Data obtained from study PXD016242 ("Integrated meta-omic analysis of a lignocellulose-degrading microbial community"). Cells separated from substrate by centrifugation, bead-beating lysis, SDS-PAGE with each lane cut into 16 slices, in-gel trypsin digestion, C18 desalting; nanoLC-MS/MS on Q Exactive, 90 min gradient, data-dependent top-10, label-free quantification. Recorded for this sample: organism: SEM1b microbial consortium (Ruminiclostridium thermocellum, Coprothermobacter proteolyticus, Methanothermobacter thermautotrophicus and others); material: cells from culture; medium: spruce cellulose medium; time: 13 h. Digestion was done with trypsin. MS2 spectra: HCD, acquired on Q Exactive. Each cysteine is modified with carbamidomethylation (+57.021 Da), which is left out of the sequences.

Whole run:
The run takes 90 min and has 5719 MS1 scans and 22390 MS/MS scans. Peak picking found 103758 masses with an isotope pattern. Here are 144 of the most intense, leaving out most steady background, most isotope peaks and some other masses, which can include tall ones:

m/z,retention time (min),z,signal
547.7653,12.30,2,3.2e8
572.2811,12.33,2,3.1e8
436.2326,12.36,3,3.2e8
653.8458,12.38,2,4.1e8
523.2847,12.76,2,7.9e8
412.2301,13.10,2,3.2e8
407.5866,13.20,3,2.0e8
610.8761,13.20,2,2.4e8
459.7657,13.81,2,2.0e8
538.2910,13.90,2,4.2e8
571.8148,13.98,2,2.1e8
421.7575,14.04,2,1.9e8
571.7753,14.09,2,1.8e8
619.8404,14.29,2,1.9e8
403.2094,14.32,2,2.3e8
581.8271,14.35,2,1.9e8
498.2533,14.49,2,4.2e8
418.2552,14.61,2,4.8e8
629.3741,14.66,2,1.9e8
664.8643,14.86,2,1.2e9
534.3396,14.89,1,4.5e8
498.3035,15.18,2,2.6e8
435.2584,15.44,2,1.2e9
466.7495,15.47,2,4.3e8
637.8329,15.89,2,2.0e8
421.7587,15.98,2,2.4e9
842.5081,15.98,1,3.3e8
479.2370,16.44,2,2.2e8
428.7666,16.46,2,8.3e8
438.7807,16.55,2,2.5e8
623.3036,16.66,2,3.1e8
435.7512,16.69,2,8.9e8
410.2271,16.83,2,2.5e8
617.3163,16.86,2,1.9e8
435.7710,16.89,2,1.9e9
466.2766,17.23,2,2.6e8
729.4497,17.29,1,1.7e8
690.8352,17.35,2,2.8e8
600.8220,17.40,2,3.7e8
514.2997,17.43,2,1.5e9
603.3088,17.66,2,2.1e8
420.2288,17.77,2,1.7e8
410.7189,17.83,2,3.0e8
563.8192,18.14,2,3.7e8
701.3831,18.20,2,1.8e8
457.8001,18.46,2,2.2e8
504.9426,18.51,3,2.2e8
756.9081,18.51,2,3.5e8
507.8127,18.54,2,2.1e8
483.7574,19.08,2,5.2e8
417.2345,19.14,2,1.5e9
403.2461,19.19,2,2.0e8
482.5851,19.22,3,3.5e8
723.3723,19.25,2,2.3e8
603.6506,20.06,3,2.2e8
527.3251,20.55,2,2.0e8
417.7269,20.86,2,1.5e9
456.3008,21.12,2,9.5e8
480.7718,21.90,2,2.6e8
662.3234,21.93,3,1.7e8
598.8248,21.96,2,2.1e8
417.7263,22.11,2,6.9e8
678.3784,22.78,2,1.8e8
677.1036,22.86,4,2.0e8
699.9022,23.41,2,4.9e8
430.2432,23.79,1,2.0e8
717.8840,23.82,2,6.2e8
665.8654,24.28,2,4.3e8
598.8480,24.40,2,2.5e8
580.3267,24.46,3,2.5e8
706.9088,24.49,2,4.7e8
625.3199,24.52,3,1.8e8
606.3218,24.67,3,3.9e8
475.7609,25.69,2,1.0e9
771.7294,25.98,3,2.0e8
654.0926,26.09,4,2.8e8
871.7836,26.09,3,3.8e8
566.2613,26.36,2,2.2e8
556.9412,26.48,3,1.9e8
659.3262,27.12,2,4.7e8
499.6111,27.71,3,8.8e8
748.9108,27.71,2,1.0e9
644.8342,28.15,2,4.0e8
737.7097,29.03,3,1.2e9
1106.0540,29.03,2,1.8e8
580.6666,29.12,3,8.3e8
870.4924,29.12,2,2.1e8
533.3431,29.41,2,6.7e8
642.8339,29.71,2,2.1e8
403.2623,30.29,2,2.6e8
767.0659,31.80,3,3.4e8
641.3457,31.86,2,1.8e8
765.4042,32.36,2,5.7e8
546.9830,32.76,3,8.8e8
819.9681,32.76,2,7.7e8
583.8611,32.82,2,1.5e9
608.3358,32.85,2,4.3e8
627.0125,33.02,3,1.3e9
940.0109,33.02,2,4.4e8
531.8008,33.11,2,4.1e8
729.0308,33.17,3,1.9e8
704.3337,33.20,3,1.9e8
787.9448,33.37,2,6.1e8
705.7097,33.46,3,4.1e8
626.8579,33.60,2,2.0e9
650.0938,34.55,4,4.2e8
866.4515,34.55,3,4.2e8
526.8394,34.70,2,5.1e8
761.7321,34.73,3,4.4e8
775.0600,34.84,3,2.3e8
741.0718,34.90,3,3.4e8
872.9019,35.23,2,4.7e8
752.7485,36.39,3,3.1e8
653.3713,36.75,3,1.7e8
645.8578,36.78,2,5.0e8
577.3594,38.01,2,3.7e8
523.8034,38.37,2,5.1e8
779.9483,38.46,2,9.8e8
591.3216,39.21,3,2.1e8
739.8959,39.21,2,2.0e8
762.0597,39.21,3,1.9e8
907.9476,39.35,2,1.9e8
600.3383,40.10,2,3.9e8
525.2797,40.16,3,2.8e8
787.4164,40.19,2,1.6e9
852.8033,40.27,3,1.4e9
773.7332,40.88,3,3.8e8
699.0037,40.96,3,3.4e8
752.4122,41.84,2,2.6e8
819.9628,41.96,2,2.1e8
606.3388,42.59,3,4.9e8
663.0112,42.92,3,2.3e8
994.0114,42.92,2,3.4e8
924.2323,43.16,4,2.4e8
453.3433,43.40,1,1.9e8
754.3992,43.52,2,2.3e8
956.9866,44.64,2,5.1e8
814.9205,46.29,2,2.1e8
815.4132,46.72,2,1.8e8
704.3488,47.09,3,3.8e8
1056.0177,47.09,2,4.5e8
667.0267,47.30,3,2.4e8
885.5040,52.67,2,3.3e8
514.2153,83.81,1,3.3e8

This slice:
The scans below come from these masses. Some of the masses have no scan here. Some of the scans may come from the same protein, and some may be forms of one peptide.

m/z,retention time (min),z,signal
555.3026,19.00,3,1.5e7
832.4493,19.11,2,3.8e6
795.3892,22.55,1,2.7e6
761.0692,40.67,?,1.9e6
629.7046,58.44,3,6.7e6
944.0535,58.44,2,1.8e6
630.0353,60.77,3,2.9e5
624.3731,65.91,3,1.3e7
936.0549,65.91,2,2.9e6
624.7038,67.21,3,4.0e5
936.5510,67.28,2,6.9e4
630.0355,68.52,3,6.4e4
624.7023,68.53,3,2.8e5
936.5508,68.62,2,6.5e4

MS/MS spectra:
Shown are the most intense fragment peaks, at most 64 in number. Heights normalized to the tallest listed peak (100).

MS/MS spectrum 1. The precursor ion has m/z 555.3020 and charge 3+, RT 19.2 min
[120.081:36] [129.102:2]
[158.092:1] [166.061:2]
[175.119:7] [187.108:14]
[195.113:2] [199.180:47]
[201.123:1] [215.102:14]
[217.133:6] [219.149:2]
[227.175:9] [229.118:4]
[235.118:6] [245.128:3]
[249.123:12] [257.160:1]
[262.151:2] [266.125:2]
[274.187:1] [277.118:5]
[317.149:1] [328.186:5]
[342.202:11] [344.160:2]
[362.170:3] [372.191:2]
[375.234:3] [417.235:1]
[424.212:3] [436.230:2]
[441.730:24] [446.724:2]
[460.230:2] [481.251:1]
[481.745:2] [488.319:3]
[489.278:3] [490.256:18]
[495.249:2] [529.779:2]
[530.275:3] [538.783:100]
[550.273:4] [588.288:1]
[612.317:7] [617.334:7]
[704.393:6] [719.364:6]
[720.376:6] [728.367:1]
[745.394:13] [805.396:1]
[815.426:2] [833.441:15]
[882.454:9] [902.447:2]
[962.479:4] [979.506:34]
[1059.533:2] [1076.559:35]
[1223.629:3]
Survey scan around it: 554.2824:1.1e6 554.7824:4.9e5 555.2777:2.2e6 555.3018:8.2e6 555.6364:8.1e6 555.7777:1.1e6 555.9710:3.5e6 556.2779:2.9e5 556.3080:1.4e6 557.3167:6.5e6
What it could be: {"IIDVFPPHQQSQVR": 0.99}
What each peak is: 120.081 imm. F; 158.092 y1-NH3; 175.119 y1; 187.108 int DV-CO; 195.113 int PP; 199.180 a2; 201.123 int ID-CO; 215.102 int DV; 217.133 int FP-CO; 227.175 b2; 229.118 int ID; 235.118 int PH; 245.128 int FP; 257.160 y2-NH3; 266.125 int HQ; 274.187 y2; 328.186 int IDV; 342.202 b3; 362.170 int DVF; 441.730 y7^2; 460.230 int PPHQ; 481.251 y8-H2O^2; 481.745 y8-NH3^2; 489.278 y4; 490.256 y8^2; 529.779 y9-H2O^2; 530.275 y9-NH3^2; 538.783 y9^2; 588.288 int PPHQQ; 612.317 y10^2; 617.334 y5; 719.364 y12^2; 728.367 y6-NH3; 745.394 y6; 882.454 y7; 962.479 y8-NH3; 979.506 y8; 1059.533 y9-NH3; 1076.559 y9; 1223.629 y10

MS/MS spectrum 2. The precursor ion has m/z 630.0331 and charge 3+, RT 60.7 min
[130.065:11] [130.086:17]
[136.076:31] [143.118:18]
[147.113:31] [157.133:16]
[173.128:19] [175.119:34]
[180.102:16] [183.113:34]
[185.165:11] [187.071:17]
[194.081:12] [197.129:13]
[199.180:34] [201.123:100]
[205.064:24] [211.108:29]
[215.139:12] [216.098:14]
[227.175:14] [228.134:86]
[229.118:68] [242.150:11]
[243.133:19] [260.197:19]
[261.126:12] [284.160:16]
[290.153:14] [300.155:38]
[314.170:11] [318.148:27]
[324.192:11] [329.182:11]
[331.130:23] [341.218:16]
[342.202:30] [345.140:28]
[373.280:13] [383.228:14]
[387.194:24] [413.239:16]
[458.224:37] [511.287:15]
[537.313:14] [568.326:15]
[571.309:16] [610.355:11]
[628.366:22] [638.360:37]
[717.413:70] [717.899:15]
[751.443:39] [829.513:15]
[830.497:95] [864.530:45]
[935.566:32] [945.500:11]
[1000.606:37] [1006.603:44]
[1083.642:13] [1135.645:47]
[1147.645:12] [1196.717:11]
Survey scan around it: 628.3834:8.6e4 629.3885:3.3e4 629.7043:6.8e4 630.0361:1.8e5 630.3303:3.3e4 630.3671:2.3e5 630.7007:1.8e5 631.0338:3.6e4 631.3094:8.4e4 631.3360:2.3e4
What it could be: {"VQLSTVLM(ox)GIISQ(deam)QLIK": 0.50, "VQLSTVLM(ox)GIISQQ(deam)LIK": 0.45}
What each peak is for the leading candidate: 130.086 y1-NH3; 147.113 y1; 211.108 b2-NH3; 228.134 b2; 260.197 y2; 318.148 int LM(ox)G; 324.192 b3-NH3; 329.182 int QLS; 341.218 b3; 345.140 int SQ(deam)Q; 373.280 y3; 458.224 int ISQ(deam)Q; 511.287 b5-H2O; 610.355 b6-H2O; 628.366 b6; 717.413 y6; 830.497 y7; 945.500 b9; 1000.606 y9; 1083.642 y10-CH4SO; 1147.645 y10; 1196.717 y11-CH4SO

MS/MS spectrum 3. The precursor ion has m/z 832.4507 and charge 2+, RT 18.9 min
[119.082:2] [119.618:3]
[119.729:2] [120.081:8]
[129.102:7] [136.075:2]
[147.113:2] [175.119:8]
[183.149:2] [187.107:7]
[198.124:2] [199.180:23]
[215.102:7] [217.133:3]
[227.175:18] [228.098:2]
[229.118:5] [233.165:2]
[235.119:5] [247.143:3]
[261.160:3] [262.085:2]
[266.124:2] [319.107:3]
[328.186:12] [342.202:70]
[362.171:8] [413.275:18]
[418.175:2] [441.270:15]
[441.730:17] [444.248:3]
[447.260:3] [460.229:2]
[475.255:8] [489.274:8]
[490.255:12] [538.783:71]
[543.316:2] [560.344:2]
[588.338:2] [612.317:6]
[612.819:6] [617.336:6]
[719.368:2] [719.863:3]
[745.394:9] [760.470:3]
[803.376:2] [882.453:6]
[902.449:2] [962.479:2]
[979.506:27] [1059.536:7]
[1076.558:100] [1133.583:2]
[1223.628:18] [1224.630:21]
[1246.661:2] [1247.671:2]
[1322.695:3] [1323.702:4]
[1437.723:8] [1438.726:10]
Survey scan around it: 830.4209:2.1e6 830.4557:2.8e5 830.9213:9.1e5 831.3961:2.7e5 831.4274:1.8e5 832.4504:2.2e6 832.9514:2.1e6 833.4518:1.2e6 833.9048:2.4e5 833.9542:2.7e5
Same neutral mass as scan 1, in a different charge state and at about the same time. Shared peaks include that scan's y7^2, y8, y8^2, y9, y9^2, y10, y10^2 and y12^2.
What it could be: {"IIDVFPPHQQSQVR": 0.99}
What each peak is: 120.081 imm. F; 175.119 y1; 187.107 int DV-CO; 199.180 a2; 215.102 int DV; 227.175 b2; 229.118 int ID; 235.119 int PH; 247.143 int VF; 266.124 int HQ; 328.186 int IDV; 342.202 b3; 362.171 int DVF; 413.275 a4; 441.270 b4; 441.730 y7^2; 460.229 int PPHQ; 475.255 int IDVF; 489.274 y4; 490.255 y8^2; 538.783 y9^2; 560.344 a5; 588.338 b5; 612.317 y10^2; 612.819 y10^2 13C; 617.336 y5; 719.368 y12^2; 719.863 y12^2 13C; 745.394 y6; 882.453 y7; 962.479 y8-NH3; 979.506 y8; 1059.536 y9-NH3; 1076.558 y9; 1223.628 y10; 1224.630 y10 13C; 1322.695 y11; 1323.702 y11 13C; 1437.723 y12; 1438.726 y12 13C

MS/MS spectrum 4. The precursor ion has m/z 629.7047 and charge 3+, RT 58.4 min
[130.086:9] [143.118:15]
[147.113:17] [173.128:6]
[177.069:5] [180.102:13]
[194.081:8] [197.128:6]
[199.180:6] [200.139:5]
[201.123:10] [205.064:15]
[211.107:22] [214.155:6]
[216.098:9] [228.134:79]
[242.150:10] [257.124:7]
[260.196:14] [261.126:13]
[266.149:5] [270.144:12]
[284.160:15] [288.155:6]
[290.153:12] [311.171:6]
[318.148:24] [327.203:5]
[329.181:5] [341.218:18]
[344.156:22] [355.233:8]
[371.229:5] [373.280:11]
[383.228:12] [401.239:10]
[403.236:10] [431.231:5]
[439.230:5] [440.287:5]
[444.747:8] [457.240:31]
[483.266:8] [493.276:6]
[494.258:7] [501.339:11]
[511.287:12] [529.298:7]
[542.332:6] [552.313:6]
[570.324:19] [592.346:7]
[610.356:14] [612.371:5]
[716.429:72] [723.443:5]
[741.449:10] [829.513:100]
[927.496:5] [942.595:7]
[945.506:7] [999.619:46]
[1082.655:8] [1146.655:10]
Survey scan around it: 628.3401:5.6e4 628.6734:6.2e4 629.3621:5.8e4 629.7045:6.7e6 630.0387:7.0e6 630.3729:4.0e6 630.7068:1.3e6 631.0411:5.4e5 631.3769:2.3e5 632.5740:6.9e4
What it could be: {"VQLSTVLM(ox)GIISQQLIK": 0.99}
What each peak is: 130.086 y1-NH3; 147.113 y1; 173.128 int LS-CO; 177.069 int M(ox)G-CO; 200.139 a2; 201.123 int LS; 205.064 int M(ox)G; 211.107 b2-NH3; 214.155 int QL-CO; 216.098 int SQ; 228.134 b2; 242.150 int QL; 257.124 int QQ; 260.196 y2; 261.126 int LM(ox); 270.144 int STV-H2O; 288.155 int STV; 311.171 int QLS-H2O; 318.148 int LM(ox)G; 329.181 int QLS; 341.218 b3; 344.156 int SQQ; 355.233 int QLI; 371.229 int GIIS; 373.280 y3; 401.239 int LSTV; 431.231 int LM(ox)GI; 457.240 int ISQQ; 501.339 y4; 511.287 b5-H2O; 529.298 b5; 610.356 b6-H2O; 612.371 y5-NH3; 716.429 y6; 723.443 b7-H2O; 741.449 b7; 829.513 y7; 927.496 b9-H2O; 942.595 y8; 945.506 b9; 999.619 y9; 1082.655 y10-CH4SO; 1146.655 y10

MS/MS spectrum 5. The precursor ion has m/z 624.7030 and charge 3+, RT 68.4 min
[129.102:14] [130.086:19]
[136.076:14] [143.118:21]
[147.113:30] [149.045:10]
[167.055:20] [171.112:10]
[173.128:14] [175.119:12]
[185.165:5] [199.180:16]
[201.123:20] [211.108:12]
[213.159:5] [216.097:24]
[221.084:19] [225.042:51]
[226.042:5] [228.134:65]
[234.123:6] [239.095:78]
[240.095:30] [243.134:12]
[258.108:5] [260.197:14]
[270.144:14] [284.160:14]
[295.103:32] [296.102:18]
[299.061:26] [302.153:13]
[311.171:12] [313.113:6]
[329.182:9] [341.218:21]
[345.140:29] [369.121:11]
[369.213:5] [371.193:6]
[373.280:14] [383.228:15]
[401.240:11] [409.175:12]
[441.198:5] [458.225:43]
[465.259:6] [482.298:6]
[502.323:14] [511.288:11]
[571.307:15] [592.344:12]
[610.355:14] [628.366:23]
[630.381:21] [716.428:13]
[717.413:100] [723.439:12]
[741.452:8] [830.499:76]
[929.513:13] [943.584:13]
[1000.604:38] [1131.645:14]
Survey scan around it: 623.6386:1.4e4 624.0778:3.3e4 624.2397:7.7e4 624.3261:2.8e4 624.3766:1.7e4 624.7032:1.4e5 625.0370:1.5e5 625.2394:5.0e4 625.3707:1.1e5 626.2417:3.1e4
Relative to scan 4, this peptide measures about 15.01 Da lighter. The peaks in common include that scan's b2, b3, b7, y1, y2 and y3. Shifted by that mass: that scan's y10 to 1131.645.
What it could be: {"VQLSTVLMGIISQQ(deam)LIK": 0.95, "VQLSTVLMGIISQ(deam)QLIK": 0.05}
What each peak is for the leading candidate: 129.102 y1-H2O; 130.086 y1-NH3; 143.118 int GI-CO; 147.113 y1; 171.112 int GI; 173.128 int LS-CO; 185.165 int VL-CO; 201.123 int LS; 211.108 b2-NH3; 213.159 int VL; 216.097 int SQ; 228.134 b2; 243.134 int Q(deam)L; 258.108 int QQ(deam); 260.197 y2; 302.153 int LMG; 311.171 int QLS-H2O; 329.182 int QLS; 341.218 b3; 345.140 int SQQ(deam); 371.193 int QQ(deam)L; 373.280 y3; 401.240 int LSTV; 458.225 int ISQQ(deam); 502.323 y4; 511.288 b5-H2O; 610.355 b6-H2O; 628.366 b6; 630.381 y5; 717.413 y6; 723.439 b7-H2O; 741.452 b7; 830.499 y7; 929.513 b9; 943.584 y8; 1000.604 y9; 1131.645 y10

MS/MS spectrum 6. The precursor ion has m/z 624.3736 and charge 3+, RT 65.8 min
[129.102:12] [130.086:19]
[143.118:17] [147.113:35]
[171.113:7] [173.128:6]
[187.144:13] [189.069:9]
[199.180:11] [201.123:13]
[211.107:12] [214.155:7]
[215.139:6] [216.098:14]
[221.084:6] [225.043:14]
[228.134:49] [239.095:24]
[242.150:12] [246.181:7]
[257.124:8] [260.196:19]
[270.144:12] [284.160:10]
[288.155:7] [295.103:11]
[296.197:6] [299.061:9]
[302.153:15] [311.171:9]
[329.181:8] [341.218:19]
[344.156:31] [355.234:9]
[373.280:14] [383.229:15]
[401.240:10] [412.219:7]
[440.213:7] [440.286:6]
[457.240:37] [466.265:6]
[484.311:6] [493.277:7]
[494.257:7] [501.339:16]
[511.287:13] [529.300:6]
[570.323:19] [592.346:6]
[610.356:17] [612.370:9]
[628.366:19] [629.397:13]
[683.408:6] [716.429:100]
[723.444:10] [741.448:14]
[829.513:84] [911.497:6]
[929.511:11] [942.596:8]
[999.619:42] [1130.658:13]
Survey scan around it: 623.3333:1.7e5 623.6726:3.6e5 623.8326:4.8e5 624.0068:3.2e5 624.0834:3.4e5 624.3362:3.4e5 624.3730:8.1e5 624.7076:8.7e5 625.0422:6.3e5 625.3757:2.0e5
Against scan 5, the neutral mass is about 0.99 Da lighter. Recurring here: that scan's b2, b3, b6, b7, b9, y1, y2 and y3. Moved by the same mass: scan 5's y4 to 501.339, y5 to 629.397, y6 to 716.429, y7 to 829.513, y8 to 942.596.
What it could be: {"VQLSTVLMGIISQQLIK": 0.99}
What each peak is: 129.102 y1-H2O; 130.086 y1-NH3; 143.118 int GI-CO; 147.113 y1; 171.113 int GI; 173.128 int LS-CO; 187.144 y3^2; 189.069 int MG; 201.123 int LS; 211.107 b2-NH3; 214.155 int QL-CO; 216.098 int SQ; 228.134 b2; 242.150 int QL; 257.124 int QQ; 260.196 y2; 270.144 int STV-H2O; 288.155 int STV; 302.153 int LMG; 311.171 int QLS-H2O; 329.181 int QLS; 341.218 b3; 344.156 int SQQ; 355.234 int QLI; 373.280 y3; 401.240 int LSTV; 457.240 int ISQQ; 484.311 y4-NH3; 501.339 y4; 511.287 b5-H2O; 529.300 b5; 610.356 b6-H2O; 612.370 y5-NH3; 628.366 b6; 629.397 y5; 716.429 y6; 723.444 b7-H2O; 741.448 b7; 829.513 y7; 911.497 b9-H2O; 929.511 b9; 942.596 y8; 999.619 y9; 1130.658 y10

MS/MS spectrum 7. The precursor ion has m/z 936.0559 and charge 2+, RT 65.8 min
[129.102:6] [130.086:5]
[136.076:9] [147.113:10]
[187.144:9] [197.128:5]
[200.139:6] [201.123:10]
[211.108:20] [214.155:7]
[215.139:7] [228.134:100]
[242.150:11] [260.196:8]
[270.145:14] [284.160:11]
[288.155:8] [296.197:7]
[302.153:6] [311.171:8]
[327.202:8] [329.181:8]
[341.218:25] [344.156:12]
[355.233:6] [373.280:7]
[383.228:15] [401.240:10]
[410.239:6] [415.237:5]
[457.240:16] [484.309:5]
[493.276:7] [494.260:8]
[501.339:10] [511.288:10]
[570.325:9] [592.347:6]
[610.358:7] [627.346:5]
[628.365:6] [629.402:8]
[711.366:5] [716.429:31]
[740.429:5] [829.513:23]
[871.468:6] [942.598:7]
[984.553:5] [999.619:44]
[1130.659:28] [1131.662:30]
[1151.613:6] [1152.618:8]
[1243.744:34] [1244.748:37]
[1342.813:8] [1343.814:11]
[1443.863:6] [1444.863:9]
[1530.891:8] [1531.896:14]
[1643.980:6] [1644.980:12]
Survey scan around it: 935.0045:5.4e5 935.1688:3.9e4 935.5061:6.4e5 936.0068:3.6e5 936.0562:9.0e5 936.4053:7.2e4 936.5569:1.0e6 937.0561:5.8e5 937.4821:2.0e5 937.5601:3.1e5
The same neutral mass as scan 6, at another charge and at about the same time. Recurring here: scan 6's y3, y4, y5, y6, y7, y8, y9 and y10.
What it could be: {"VQLSTVLMGIISQQLIK": 0.99}
What each peak is: 129.102 y1-H2O; 130.086 y1-NH3; 147.113 y1; 200.139 a2; 201.123 int LS; 211.108 b2-NH3; 214.155 int QL-CO; 228.134 b2; 242.150 int QL; 260.196 y2; 270.145 int STV-H2O; 288.155 int STV; 302.153 int LMG; 311.171 int QLS-H2O; 329.181 int QLS; 341.218 b3; 344.156 int SQQ; 355.233 int QLI; 373.280 y3; 401.240 int LSTV; 410.239 b4-H2O; 415.237 int LMGI; 457.240 int ISQQ; 484.309 y4-NH3; 501.339 y4; 511.288 b5-H2O; 610.358 b6-H2O; 628.365 b6; 629.402 y5; 716.429 y6; 829.513 y7; 942.598 y8; 999.619 y9; 1130.659 y10; 1131.662 y10 13C; 1243.744 y11; 1244.748 y11 13C; 1342.813 y12; 1343.814 y12 13C; 1443.863 y13; 1444.863 y13 13C; 1530.891 y14; 1531.896 y14 13C; 1643.980 y15; 1644.980 y15 13C

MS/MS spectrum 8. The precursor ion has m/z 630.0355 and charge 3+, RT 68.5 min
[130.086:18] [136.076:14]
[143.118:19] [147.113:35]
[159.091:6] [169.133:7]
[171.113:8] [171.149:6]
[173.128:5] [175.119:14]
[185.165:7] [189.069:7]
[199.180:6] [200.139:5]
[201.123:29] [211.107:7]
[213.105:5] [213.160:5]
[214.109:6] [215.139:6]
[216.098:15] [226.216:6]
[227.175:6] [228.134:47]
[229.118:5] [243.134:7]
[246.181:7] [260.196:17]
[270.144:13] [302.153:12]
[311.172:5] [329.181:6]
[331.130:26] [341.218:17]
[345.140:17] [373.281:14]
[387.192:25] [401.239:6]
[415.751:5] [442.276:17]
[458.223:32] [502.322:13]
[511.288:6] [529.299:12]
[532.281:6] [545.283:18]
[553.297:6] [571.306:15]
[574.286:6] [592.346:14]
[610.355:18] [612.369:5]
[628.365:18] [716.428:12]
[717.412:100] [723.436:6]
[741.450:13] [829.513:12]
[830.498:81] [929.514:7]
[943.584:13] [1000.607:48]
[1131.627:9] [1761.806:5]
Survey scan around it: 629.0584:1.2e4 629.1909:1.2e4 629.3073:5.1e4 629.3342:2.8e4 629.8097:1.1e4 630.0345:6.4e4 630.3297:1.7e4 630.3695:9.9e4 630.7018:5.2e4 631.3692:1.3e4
Against scan 4, this peptide measures about 0.99 Da heavier. The peaks in common include scan 4's b2, b3, b5, b7, y1, y2 and y3. Shifted by that mass: that scan's y4 to 502.322, y6 to 717.412, y7 to 830.498, y8 to 943.584, y9 to 1000.607.
What it could be: {"VQLSTVLM(ox)GIISQQ(deam)LIK": 0.95}
What each peak is: 130.086 y1-NH3; 143.118 int GI-CO; 147.113 y1; 171.113 int GI; 173.128 int LS-CO; 185.165 int VL-CO; 199.180 int II-CO; 200.139 a2; 201.123 int LS; 211.107 b2-NH3; 213.160 int VL; 215.139 int Q(deam)L-CO; 216.098 int SQ; 227.175 int II; 228.134 b2; 243.134 int Q(deam)L; 260.196 y2; 311.172 int QLS-H2O; 329.181 int QLS; 341.218 b3; 345.140 int SQQ(deam); 373.281 y3; 401.239 int LSTV; 415.751 y7^2; 458.223 int ISQQ(deam); 502.322 y4; 511.288 b5-H2O; 529.299 b5; 610.355 b6-H2O; 628.365 b6; 717.412 y6; 723.436 b7-H2O; 741.450 b7; 830.498 y7; 943.584 y8; 1000.607 y9

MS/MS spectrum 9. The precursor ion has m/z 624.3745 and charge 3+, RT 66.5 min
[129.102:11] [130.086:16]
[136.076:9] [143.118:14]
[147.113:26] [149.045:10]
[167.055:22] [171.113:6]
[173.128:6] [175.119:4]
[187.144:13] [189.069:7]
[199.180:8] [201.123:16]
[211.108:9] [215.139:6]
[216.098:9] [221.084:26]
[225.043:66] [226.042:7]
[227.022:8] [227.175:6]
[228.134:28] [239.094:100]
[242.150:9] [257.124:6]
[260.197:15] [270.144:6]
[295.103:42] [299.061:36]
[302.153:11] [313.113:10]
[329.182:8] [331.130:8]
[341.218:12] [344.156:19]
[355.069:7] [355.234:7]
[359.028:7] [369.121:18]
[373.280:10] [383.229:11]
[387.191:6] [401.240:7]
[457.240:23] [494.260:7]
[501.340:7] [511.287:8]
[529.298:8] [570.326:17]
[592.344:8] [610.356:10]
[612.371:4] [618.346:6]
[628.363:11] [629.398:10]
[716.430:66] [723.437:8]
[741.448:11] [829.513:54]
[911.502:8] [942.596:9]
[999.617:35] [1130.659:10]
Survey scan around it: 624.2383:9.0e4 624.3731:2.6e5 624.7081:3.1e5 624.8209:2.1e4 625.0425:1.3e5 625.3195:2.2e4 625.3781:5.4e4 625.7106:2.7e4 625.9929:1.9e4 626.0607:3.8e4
The same precursor as scan 6. Recurring here: scan 6's y3^2, y4, y5, y6, y7, y8, y9 and y10.
What it could be: {"VQLSTVLMGIISQQLIK": 0.99}
What each peak is: 129.102 y1-H2O; 130.086 y1-NH3; 147.113 y1; 187.144 y3^2; 211.108 b2-NH3; 228.134 b2; 260.197 y2; 302.153 int LMG; 329.182 int QLS; 341.218 b3; 344.156 int SQQ; 355.234 int QLI; 373.280 y3; 401.240 int LSTV; 457.240 int ISQQ; 501.340 y4; 511.287 b5-H2O; 529.298 b5; 610.356 b6-H2O; 612.371 y5-NH3; 628.363 b6; 629.398 y5; 716.430 y6; 723.437 b7-H2O; 741.448 b7; 829.513 y7; 911.502 b9-H2O; 942.596 y8; 999.617 y9; 1130.659 y10

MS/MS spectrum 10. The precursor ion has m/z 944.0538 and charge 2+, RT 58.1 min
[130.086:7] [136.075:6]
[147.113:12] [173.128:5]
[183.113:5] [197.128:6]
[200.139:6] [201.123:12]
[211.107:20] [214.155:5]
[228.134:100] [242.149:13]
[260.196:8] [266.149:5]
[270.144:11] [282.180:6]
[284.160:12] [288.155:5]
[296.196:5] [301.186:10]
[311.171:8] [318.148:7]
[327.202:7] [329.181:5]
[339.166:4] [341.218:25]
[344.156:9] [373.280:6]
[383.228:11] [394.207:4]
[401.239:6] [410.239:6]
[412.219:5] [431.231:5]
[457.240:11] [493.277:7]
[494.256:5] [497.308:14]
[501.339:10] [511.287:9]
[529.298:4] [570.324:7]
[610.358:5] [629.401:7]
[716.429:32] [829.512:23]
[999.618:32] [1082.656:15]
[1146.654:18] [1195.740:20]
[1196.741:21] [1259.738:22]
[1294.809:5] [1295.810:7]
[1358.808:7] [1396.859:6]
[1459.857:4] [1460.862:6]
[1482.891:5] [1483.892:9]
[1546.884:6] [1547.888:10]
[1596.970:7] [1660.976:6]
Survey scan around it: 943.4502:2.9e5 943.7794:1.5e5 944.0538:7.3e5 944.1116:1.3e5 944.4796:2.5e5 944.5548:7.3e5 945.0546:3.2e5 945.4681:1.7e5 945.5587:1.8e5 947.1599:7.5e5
Same neutral mass as scan 4, at another charge and at about the same time. Recurring here: that scan's y1, y2, y3, y4, y6, y7, y9 and y10.
What it could be: {"VQLSTVLM(ox)GIISQQLIK": 0.99}
What each peak is: 130.086 y1-NH3; 147.113 y1; 173.128 int LS-CO; 183.113 int LS-H2O; 200.139 a2; 201.123 int LS; 211.107 b2-NH3; 214.155 int QL-CO; 228.134 b2; 242.149 int QL; 260.196 y2; 270.144 int STV-H2O; 288.155 int STV; 311.171 int QLS-H2O; 318.148 int LM(ox)G; 329.181 int QLS; 341.218 b3; 344.156 int SQQ; 373.280 y3; 401.239 int LSTV; 410.239 b4-H2O; 431.231 int LM(ox)GI; 457.240 int ISQQ; 501.339 y4; 511.287 b5-H2O; 529.298 b5; 610.358 b6-H2O; 629.401 y5; 716.429 y6; 829.512 y7; 999.618 y9; 1082.656 y10-CH4SO; 1146.654 y10; 1195.740 y11-CH4SO; 1196.741 y11-CH4SO 13C; 1259.738 y11; 1294.809 y12-CH4SO; 1295.810 y12-CH4SO 13C; 1358.808 y12; 1459.857 y13; 1460.862 y13 13C; 1482.891 y14-CH4SO; 1483.892 y14-CH4SO 13C; 1546.884 y14; 1547.888 y14 13C

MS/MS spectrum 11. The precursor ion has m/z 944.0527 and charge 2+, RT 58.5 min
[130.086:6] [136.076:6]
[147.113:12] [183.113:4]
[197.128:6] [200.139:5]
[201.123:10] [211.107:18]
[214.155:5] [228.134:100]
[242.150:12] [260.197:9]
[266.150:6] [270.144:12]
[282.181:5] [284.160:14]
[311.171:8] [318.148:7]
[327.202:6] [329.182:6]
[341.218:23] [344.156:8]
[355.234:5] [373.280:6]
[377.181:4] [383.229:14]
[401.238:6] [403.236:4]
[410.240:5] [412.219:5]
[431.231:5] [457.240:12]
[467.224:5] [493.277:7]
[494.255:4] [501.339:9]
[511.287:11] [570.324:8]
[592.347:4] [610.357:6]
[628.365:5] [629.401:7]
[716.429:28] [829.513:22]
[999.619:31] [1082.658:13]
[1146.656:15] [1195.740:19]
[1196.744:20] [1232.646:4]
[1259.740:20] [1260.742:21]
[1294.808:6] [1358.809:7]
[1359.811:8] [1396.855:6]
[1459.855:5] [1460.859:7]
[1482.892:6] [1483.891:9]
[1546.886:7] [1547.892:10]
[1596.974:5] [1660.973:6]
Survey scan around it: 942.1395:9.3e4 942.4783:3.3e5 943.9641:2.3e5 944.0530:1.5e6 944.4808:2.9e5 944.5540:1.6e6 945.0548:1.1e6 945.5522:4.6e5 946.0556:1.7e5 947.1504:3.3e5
The same neutral mass as scan 4, at another charge and at about the same time. Shared peaks include that scan's y1, y2, y3, y4, y6, y7, y9 and y10.
What it could be: {"VQLSTVLM(ox)GIISQQLIK": 0.99}
What each peak is: 130.086 y1-NH3; 147.113 y1; 183.113 int LS-H2O; 200.139 a2; 201.123 int LS; 211.107 b2-NH3; 214.155 int QL-CO; 228.134 b2; 242.150 int QL; 260.197 y2; 311.171 int QLS-H2O; 318.148 int LM(ox)G; 329.182 int QLS; 341.218 b3; 344.156 int SQQ; 355.234 int QLI; 373.280 y3; 401.238 int LSTV; 410.240 b4-H2O; 431.231 int LM(ox)GI; 457.240 int ISQQ; 501.339 y4; 511.287 b5-H2O; 610.357 b6-H2O; 628.365 b6; 629.401 y5; 716.429 y6; 829.513 y7; 999.619 y9; 1082.658 y10-CH4SO; 1146.656 y10; 1195.740 y11-CH4SO; 1196.744 y11-CH4SO 13C; 1259.740 y11; 1260.742 y11 13C; 1294.808 y12-CH4SO; 1358.809 y12; 1359.811 y12 13C; 1459.855 y13; 1460.859 y13 13C; 1482.892 y14-CH4SO; 1483.891 y14-CH4SO 13C; 1546.886 y14; 1547.892 y14 13C

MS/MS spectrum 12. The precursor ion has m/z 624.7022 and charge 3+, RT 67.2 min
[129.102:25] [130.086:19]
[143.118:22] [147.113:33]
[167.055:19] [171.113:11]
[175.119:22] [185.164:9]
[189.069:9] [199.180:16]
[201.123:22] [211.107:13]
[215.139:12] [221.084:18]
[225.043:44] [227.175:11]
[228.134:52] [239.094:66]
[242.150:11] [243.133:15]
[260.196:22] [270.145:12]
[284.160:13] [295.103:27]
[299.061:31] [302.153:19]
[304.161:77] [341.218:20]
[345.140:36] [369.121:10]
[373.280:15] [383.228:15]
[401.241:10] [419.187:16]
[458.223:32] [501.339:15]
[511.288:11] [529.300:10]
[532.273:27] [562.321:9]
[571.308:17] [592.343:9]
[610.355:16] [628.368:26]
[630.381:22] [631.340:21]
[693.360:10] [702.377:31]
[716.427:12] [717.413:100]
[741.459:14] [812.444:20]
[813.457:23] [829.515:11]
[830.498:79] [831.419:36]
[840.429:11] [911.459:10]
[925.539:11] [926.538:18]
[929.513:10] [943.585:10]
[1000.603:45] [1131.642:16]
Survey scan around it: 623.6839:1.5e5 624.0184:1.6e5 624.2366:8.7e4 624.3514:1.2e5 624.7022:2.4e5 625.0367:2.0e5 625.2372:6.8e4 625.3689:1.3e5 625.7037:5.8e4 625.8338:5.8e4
The same precursor as scan 5. A modification may sit on another residue here, which would move the fragments between the two sites. Recurring here: that scan's y2, y3, y5, y6, y7, y8, y9 and y10.
What it could be: {"VQLSTVLMGIISQ(deam)QLIK": 0.95}
What each peak is: 129.102 y1-H2O; 130.086 y1-NH3; 143.118 int GI-CO; 147.113 y1; 171.113 int GI; 189.069 int MG; 199.180 int II-CO; 201.123 int LS; 211.107 b2-NH3; 227.175 int II; 228.134 b2; 242.150 int QL; 260.196 y2; 302.153 int LMG; 341.218 b3; 345.140 int SQ(deam)Q; 373.280 y3; 401.241 int LSTV; 458.223 int ISQ(deam)Q; 501.339 y4; 511.288 b5-H2O; 529.300 b5; 610.355 b6-H2O; 628.368 b6; 630.381 y5; 717.413 y6; 830.498 y7; 929.513 b9; 943.585 y8; 1000.603 y9; 1131.642 y10

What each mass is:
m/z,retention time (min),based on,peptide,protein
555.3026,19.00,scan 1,IIDVFPPHQQSQVR,Twitching motility protein (A3DEF9)
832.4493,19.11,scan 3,IIDVFPPHQQSQVR,Twitching motility protein (A3DEF9)
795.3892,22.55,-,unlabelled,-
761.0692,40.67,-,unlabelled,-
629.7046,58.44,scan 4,VQLSTVLM(ox)GIISQQLIK,Twitching motility protein (A3DEF9)
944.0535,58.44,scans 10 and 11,VQLSTVLM(ox)GIISQQLIK,Twitching motility protein (A3DEF9)
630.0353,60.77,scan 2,VQLSTVLM(ox)GIISQ(deam)QLIK (site uncertain),Twitching motility protein (A3DEF9)
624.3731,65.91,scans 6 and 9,VQLSTVLMGIISQQLIK,Twitching motility protein (A3DEF9)
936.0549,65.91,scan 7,VQLSTVLMGIISQQLIK,Twitching motility protein (A3DEF9)
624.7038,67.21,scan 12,VQLSTVLMGIISQ(deam)QLIK,Twitching motility protein (A3DEF9)
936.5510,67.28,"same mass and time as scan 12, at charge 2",VQLSTVLMGIISQ(deam)QLIK,Twitching motility protein (A3DEF9)
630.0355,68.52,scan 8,VQLSTVLM(ox)GIISQQ(deam)LIK,Twitching motility protein (A3DEF9)
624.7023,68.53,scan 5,VQLSTVLMGIISQQ(deam)LIK (site uncertain),Twitching motility protein (A3DEF9)
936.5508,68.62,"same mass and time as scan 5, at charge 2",VQLSTVLMGIISQQ(deam)LIK (site uncertain),Twitching motility protein (A3DEF9)

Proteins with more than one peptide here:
- Scans 1, 2, 3, 4, 5, 6, 7, 8, 9, 10, 11 and 12: 2 peptides of Twitching motility protein (Cthe_1106, A3DEF9, Acetivibrio thermocellus). These scans cover residues 240-270 of its 351 residues.